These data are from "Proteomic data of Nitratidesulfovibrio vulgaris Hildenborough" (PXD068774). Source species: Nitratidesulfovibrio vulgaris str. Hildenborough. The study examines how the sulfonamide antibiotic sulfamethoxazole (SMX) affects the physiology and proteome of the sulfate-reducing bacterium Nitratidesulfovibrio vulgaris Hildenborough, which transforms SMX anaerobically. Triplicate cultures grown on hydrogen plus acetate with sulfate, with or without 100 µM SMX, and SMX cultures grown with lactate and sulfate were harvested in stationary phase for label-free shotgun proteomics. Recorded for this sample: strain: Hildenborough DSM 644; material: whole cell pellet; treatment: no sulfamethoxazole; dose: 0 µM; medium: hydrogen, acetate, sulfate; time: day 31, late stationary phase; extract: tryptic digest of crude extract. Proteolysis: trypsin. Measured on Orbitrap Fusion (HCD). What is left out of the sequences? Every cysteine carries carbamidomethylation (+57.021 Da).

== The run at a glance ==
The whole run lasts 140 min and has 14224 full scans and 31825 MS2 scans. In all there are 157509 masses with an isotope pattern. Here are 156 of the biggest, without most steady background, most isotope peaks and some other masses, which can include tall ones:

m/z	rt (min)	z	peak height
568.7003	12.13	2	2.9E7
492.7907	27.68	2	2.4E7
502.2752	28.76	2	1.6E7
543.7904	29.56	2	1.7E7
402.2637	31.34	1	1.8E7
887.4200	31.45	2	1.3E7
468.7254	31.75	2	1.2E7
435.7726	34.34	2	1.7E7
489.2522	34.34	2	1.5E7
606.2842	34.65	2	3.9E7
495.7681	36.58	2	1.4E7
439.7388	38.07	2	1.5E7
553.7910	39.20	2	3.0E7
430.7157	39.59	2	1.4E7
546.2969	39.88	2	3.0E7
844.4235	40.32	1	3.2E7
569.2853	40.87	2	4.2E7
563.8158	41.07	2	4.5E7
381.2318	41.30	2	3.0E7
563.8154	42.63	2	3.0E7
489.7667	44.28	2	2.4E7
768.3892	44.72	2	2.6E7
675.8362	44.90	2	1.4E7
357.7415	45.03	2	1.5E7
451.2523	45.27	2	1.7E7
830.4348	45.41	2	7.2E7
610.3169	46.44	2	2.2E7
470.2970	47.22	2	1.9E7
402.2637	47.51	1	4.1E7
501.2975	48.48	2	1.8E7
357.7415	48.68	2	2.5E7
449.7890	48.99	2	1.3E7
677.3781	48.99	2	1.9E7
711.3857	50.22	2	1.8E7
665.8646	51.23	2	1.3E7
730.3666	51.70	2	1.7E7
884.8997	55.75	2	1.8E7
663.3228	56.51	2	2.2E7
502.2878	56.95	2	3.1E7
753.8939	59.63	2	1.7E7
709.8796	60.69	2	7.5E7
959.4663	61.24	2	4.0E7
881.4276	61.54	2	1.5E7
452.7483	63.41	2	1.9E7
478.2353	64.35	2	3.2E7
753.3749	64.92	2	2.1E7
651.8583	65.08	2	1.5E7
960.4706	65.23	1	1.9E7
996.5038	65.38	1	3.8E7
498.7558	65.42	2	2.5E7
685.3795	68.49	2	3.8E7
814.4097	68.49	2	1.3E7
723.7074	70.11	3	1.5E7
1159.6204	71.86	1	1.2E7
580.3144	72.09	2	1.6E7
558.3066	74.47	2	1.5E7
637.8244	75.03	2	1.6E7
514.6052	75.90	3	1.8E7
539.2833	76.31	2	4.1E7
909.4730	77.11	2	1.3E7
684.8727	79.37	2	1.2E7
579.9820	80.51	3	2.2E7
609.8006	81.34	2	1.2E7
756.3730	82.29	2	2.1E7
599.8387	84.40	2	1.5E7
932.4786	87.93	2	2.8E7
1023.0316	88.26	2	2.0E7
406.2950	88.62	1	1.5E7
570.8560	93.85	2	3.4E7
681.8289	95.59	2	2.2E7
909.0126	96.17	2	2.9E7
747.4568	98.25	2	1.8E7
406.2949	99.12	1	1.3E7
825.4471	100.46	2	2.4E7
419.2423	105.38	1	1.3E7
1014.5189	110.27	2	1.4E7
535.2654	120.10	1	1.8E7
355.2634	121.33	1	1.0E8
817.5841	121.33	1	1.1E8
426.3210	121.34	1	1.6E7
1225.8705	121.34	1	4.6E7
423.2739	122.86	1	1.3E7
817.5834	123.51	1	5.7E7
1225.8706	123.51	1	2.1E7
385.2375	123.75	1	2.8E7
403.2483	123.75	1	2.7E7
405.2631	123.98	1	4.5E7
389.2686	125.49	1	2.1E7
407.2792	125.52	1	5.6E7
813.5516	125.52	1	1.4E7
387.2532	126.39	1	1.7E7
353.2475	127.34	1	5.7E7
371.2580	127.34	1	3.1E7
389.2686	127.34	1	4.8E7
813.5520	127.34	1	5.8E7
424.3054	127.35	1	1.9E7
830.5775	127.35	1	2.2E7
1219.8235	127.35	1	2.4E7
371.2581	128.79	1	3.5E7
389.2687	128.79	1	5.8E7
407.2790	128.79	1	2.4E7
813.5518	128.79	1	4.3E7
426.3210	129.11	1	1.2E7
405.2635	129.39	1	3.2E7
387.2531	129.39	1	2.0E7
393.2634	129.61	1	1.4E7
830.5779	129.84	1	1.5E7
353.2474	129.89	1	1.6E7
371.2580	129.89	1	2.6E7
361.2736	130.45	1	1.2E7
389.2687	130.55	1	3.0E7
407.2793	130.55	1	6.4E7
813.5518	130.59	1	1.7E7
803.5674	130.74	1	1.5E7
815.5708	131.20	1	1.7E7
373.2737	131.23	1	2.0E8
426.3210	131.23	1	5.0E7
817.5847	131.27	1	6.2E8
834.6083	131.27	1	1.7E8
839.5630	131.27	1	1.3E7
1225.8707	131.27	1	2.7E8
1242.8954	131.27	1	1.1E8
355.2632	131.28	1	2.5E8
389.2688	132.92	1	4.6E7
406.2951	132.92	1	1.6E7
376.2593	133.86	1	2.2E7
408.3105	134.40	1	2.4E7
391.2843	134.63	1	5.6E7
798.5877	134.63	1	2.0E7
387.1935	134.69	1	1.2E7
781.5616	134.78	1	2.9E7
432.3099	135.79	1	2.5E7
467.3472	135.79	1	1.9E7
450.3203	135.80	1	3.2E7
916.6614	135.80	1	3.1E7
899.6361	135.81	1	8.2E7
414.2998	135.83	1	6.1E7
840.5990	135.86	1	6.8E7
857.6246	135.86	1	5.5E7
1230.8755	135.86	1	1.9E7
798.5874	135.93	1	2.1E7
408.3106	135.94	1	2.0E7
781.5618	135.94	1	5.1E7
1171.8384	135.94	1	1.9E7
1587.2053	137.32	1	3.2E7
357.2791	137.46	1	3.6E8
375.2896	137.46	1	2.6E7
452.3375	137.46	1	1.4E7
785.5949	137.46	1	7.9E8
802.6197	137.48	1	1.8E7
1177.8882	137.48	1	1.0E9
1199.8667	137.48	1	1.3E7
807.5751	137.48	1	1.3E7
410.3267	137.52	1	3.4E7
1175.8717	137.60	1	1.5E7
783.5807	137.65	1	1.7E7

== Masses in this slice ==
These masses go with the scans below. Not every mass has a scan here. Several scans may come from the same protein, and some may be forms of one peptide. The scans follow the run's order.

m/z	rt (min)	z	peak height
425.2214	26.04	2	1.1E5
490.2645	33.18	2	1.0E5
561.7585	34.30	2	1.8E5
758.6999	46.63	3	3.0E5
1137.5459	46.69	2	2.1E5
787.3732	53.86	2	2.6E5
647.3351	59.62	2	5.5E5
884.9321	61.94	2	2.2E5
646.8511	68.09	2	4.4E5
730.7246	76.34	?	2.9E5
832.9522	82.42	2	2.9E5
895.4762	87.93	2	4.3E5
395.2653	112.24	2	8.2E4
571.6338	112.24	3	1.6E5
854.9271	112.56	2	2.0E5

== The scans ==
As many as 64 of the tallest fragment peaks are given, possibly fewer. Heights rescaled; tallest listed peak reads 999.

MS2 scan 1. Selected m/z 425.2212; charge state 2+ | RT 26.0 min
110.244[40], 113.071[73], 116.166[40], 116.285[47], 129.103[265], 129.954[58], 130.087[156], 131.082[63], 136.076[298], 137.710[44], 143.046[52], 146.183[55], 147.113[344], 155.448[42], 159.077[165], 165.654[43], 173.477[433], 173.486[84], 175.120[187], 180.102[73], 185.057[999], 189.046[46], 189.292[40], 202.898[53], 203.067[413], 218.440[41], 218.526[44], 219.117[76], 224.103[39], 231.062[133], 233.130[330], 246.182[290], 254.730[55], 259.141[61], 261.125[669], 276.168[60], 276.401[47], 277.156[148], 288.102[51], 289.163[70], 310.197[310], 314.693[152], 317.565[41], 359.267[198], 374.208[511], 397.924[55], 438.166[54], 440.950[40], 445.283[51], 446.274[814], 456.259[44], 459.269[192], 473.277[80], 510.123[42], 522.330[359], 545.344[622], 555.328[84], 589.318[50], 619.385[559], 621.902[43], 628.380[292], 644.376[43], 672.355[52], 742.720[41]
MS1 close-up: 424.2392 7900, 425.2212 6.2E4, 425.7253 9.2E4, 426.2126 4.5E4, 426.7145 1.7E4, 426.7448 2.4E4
Leading candidate: no reliable match

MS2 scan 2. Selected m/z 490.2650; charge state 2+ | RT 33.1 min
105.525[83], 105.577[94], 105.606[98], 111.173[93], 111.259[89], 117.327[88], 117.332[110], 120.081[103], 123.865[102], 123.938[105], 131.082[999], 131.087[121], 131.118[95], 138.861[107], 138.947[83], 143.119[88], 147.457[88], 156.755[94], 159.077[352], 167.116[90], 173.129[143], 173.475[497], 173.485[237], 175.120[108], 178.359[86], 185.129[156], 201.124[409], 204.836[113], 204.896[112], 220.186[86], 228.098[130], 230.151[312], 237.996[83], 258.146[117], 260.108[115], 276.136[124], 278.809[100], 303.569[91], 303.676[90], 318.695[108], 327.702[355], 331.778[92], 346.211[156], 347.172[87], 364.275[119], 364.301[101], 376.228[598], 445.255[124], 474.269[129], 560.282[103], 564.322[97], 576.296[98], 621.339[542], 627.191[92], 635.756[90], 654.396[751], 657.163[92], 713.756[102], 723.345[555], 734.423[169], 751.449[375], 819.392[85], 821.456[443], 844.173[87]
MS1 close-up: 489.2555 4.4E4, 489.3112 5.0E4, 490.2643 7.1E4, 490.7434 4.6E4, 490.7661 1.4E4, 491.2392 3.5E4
Leading candidate: SASLFQAQK
Reliability: very high, 99%
Fragment annotation: 120.081 imm F | 131.082 a2 | 159.077 b2 | 228.098 b3-H2O | 258.146 y2-NH3 | 346.211 y3 | 347.172 int. FQA | 474.269 y4 | 621.339 y5 | 734.423 y6 | 821.456 y7

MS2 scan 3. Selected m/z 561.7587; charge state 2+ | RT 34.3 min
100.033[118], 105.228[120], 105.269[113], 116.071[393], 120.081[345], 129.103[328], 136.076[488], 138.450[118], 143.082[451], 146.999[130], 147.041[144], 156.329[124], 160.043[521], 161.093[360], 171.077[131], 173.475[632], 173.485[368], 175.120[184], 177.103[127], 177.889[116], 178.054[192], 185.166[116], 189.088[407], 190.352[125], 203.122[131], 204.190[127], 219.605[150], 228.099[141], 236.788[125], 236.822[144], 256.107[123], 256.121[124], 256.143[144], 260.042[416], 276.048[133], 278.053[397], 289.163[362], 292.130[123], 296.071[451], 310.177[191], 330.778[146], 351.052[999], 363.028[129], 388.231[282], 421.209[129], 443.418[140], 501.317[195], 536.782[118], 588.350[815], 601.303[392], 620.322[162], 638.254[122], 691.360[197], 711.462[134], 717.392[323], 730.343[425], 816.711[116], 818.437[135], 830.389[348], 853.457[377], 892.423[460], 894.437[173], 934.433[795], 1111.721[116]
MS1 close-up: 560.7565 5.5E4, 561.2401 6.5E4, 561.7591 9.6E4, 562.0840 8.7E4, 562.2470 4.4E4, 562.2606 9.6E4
Leading candidate: STGFEYQYK
Reliability: very high, 99%
Fragment annotation: 120.081 imm F | 129.103 y1-H2O | 136.076 imm Y | 161.093 a2 | 171.077 b2-H2O | 189.088 b2 | 228.099 b3-H2O | 310.177 y2 | 421.209 y3-NH3 | 601.303 y4 | 730.343 y5 | 934.433 y7

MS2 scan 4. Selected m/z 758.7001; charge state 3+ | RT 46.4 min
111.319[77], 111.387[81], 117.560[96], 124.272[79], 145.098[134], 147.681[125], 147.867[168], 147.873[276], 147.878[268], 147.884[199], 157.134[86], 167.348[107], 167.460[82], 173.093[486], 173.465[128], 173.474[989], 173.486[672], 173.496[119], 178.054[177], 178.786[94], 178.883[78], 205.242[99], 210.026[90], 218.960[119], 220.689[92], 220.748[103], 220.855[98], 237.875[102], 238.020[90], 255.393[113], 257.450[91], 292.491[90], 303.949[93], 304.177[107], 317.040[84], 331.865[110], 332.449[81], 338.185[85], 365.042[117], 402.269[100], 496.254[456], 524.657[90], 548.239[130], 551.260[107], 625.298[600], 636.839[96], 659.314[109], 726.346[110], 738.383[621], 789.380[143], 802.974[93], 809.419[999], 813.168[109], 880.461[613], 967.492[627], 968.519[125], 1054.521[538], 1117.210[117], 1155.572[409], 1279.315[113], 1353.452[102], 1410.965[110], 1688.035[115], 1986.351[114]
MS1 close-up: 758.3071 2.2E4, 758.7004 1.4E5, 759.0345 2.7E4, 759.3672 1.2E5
Leading candidate: TASSSNAAVASATTSSAALEGTYR
Reliability: very high, 99%
Fragment annotation: 145.098 a2 | 173.093 b2 | 338.185 y2 | 496.254 y4 | 548.239 b6 | 625.298 y5 | 738.383 y6 | 789.380 b9 | 809.419 y7 | 880.461 y8 | 967.492 y9 | 1054.521 y10 | 1155.572 y11

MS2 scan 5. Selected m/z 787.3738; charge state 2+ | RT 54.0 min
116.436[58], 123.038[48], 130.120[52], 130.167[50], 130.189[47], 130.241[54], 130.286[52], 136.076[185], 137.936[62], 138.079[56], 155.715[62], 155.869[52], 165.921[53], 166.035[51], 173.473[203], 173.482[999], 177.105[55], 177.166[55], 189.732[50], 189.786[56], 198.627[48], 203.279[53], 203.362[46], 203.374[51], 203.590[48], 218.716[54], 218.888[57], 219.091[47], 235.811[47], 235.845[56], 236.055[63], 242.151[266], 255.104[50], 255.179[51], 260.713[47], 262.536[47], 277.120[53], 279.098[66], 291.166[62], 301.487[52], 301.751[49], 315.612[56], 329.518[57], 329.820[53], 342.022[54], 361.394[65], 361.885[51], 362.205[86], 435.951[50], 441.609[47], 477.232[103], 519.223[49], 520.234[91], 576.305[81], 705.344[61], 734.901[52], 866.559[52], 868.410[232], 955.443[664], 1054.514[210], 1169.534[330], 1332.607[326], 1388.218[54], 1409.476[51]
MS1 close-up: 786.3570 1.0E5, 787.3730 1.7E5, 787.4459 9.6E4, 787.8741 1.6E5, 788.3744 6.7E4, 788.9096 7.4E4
Leading candidate: AGIYDVSYEVDASGK
Reliability: very high, 99%
Fragment annotation: 136.076 imm Y | 242.151 b3 | 279.098 int. YD | 291.166 y3 | 362.205 y4 | 477.232 y5 | 520.234 b5 | 576.305 y6 | 705.344 y7 | 868.410 y8 | 955.443 y9 | 1054.514 y10 | 1169.534 y11 | 1332.607 y12

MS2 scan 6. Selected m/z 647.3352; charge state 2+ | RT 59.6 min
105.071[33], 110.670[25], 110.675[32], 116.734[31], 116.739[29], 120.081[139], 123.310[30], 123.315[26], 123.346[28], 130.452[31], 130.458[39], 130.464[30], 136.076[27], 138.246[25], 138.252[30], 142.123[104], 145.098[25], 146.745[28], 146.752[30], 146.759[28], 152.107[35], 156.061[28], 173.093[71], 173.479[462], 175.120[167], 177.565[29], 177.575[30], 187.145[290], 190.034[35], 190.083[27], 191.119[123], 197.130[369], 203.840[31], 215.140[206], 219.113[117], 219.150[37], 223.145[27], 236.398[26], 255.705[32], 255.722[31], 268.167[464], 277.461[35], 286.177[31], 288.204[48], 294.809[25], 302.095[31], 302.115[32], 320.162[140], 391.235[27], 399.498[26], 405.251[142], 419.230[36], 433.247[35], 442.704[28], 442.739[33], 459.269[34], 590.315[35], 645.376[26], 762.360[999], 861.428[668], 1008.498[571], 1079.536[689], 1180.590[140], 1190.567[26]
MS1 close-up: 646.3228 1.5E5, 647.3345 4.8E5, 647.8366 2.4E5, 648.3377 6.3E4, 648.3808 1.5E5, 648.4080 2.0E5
Leading candidate: ITAFVDGMNAVR
Reliability: very high, 99%
Fragment annotation: 120.081 imm F | 145.098 int. TA-CO | 173.093 int. TA | 175.120 y1 | 187.145 a2 | 191.119 int. AF-CO | 197.130 b2-H2O | 215.140 b2 | 219.113 int. AF | 268.167 b3-H2O | 286.177 b3 | 320.162 int. TAF | 405.251 a4 | 419.230 int. TAFV | 433.247 b4 | 459.269 y4 | 590.315 y5 | 762.360 y7 | 861.428 y8 | 1008.498 y9 | 1079.536 y10 | 1180.590 y11

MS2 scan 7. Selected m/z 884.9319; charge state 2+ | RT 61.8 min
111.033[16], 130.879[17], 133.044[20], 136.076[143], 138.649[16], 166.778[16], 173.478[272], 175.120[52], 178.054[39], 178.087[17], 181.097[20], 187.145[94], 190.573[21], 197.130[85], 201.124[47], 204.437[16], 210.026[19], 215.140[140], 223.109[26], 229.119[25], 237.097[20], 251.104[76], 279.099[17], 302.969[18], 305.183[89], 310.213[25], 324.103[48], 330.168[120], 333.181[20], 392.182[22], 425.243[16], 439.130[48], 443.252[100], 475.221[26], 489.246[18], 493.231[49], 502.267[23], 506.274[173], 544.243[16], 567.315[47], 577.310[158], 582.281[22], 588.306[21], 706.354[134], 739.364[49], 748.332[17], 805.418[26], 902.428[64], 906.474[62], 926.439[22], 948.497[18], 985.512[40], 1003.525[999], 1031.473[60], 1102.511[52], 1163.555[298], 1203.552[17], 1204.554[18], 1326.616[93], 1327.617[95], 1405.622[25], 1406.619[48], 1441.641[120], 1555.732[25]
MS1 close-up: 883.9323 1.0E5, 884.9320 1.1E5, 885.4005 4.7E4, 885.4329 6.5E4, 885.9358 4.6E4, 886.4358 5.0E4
Leading candidate: ITLDYCPTVEAPAYR
Reliability: very high, 99%
Fragment annotation: 133.044 imm C(cam) | 136.076 imm Y | 175.120 y1 | 187.145 a2 | 197.130 b2-H2O | 201.124 int. TV | 215.140 b2 | 229.119 int. LD | 251.104 int. DY-CO | 279.099 int. DY | 310.213 b3-H2O | 324.103 int. YC | 330.168 int. TLD | 392.182 int. LDY | 425.243 b4-H2O | 439.130 int. DYC | 443.252 b4 | 489.246 y4-NH3 | 493.231 int. TLDY | 502.267 y9^2+ | 506.274 y4 | 577.310 y5 | 582.281 y10^2+ | 588.306 b5-H2O | 706.354 y6 | 748.332 b6-H2O | 805.418 y7 | 906.474 y8 | 985.512 y9-H2O | 1003.525 y9 | 1163.555 y10 | 1326.616 y11 | 1327.617 y11 iso1 | 1441.641 y12

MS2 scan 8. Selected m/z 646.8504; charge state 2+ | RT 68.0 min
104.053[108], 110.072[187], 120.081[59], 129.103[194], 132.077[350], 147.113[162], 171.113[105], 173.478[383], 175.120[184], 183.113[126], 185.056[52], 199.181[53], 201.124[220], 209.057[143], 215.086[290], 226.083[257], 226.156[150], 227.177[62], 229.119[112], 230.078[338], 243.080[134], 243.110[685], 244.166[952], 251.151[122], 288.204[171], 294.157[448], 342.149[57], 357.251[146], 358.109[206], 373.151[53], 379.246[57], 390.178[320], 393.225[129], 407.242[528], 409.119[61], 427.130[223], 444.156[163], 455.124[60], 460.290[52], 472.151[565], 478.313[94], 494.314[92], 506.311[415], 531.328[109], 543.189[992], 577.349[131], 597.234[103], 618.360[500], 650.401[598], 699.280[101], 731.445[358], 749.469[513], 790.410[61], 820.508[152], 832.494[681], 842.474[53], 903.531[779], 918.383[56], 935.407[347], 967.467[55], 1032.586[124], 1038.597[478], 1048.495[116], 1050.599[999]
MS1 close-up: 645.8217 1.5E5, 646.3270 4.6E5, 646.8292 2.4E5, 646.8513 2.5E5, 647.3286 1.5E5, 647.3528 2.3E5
Leading candidate: NQFATLSATLAR
Reliability: very high, 99%
Fragment annotation: 120.081 imm F | 175.120 y1 | 226.083 b2-NH3 | 243.110 b2 | 373.151 b3-NH3 | 390.178 b3 | 460.290 y4 | 531.328 y5 | 618.360 y6 | 731.445 y7 | 832.494 y8 | 903.531 y9 | 1032.586 y10-H2O | 1050.599 y10

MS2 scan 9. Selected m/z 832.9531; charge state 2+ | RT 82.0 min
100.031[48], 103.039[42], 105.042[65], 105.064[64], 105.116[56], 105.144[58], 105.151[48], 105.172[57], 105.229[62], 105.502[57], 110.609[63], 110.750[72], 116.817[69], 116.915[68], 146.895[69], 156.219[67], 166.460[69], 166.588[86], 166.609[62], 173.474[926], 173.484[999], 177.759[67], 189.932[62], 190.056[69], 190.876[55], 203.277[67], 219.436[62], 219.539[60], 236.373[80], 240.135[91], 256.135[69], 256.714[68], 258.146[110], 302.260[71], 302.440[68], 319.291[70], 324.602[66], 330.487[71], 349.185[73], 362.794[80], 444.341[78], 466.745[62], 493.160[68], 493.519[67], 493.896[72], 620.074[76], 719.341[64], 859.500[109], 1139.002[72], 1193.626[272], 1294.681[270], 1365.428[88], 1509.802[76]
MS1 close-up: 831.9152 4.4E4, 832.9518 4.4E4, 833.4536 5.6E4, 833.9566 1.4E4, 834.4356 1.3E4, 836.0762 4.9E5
Leading candidate: GSILTGNYGVQLISSR
Reliability: high, 90%
Fragment annotation: 240.135 b3-H2O | 258.146 b3 | 349.185 y3 | 859.500 y8 | 1193.626 y11 | 1294.681 y12

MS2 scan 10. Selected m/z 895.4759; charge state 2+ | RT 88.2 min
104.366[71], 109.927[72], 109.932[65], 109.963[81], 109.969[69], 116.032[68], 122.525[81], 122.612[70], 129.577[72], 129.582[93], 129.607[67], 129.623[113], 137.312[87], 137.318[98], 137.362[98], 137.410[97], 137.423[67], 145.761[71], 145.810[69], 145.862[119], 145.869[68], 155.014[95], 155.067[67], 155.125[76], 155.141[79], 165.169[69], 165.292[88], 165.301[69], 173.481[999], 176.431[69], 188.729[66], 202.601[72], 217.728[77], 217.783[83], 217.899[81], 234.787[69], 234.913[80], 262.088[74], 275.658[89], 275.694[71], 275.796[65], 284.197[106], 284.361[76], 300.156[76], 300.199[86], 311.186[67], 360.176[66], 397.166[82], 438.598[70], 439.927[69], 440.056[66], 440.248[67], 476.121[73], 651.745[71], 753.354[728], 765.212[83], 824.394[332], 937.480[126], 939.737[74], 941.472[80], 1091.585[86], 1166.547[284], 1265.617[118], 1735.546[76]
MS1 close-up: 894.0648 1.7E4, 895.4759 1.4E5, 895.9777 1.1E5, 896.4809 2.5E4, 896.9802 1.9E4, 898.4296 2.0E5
Leading candidate: GLLLQVDNLAPGSYSSR
Reliability: high, 90%
Fragment annotation: 284.197 b3 | 753.354 y7 | 824.394 y8 | 937.480 y9 | 1166.547 y11 | 1265.617 y12

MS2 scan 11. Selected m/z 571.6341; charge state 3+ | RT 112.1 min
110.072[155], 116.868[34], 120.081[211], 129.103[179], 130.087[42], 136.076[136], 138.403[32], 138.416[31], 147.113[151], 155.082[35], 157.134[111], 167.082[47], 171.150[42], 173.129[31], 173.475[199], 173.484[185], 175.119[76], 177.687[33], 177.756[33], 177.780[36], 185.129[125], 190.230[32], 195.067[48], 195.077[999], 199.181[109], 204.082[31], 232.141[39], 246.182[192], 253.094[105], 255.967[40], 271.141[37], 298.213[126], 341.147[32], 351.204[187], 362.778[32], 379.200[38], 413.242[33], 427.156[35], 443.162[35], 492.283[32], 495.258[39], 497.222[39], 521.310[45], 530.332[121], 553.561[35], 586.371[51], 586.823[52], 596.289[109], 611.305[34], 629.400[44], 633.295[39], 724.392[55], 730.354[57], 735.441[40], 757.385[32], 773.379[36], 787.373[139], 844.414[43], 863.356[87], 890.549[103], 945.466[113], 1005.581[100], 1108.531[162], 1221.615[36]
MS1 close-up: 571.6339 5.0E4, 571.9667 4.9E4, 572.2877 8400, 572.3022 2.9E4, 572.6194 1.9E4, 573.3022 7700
Leading candidate: MDIHVPNEFVGNVLK picked at isotope +1
Reliability: high, 85%
Fragment annotation: 110.072 imm H | 120.081 imm F | 129.103 y1-H2O | 130.087 y1-NH3 | 147.113 y1 | 497.222 b4 | 530.332 y5 | 596.289 b5 | 629.400 y6

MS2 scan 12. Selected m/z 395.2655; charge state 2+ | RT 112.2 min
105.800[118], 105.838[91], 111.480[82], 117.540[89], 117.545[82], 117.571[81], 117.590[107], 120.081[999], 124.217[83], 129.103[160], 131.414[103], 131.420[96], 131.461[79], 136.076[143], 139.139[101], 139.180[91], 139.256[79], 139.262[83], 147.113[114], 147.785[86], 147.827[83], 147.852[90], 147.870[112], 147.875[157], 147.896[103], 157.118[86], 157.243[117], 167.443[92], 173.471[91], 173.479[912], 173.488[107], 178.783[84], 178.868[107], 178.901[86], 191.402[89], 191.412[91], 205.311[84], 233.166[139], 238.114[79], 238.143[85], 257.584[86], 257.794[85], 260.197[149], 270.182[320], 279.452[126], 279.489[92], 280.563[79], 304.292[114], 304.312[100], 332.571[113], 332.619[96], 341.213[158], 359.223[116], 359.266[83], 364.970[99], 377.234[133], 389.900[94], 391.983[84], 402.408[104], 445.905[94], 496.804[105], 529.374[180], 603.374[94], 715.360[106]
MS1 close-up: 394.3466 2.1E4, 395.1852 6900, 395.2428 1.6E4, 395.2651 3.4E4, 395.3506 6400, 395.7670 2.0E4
Leading candidate: FLGLVLK
Reliability: high, 95%
Fragment annotation: 120.081 imm F | 129.103 y1-H2O | 147.113 y1 | 233.166 a2 | 260.197 y2 | 359.266 y3 | 529.374 y5

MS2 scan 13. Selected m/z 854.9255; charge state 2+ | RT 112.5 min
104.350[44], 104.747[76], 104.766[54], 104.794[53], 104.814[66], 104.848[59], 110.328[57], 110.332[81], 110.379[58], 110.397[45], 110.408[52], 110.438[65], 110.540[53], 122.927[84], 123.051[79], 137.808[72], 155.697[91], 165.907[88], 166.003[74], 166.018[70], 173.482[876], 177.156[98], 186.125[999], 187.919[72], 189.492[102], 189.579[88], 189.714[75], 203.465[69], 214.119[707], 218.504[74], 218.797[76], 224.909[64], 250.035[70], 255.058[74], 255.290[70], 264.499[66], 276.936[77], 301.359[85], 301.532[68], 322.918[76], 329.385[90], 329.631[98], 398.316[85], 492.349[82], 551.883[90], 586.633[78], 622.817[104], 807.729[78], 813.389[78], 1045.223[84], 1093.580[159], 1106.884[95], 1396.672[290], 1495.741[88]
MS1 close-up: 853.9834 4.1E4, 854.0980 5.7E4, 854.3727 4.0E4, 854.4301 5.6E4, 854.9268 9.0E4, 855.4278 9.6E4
Leading candidate: NVVDGMDTLEEFLVK
Reliability: low, 60%
Fragment annotation: 186.125 a2 | 214.119 b2 | 1093.580 y9 | 1396.672 y12 | 1495.741 y13

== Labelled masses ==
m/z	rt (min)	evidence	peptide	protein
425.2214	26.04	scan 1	unlabelled	-
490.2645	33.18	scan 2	SASLFQAQK	Flagellar hook-associated protein 2 (Q72DR6)
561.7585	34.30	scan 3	STGFEYQYK	Flagellar hook-associated protein 2 (Q72DR6)
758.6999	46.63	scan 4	TASSSNAAVASATTSSAALEGTYR	Flagellar hook-associated protein 2 (Q72DR6)
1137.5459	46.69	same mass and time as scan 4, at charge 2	TASSSNAAVASATTSSAALEGTYR	Flagellar hook-associated protein 2 (Q72DR6)
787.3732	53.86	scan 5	AGIYDVSYEVDASGK	Flagellar hook-associated protein 2 (Q72DR6)
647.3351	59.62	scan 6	ITAFVDGMNAVR	Flagellar hook-associated protein 2 (Q72DR6)
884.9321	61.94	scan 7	ITLDYCPTVEAPAYR	Lipoprotein, putative (Q72BI8)
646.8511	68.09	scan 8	NQFATLSATLAR	Flagellar hook-associated protein 2 (Q72DR6)
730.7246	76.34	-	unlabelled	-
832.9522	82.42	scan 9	GSILTGNYGVQLISSR	Flagellar hook-associated protein 2 (Q72DR6)
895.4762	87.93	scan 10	GLLLQVDNLAPGSYSSR	Flagellar hook-associated protein 2 (Q72DR6)
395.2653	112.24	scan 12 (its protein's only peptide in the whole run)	FLGLVLK	DUF456 domain-containing protein (Q727W8) (rests on one peptide)
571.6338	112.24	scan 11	MDIHVPNEFVGNVLK picked at isotope +1	-
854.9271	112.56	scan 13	NVVDGMDTLEEFLVK (uncertain)	Flagellar hook-associated protein 2 (Q72DR6), if the peptide is right

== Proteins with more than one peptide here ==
- Scans 2, 3, 4, 5, 6, 8, 9 and 10: 8 peptides of Flagellar hook-associated protein 2 (DVU_0863, Q72DR6). These scans cover residues 79-102, 276-287, 308-332, 341-349, 428-442, 471-487 and 546-557 of its 575 residues. Scan 13 may belong here too.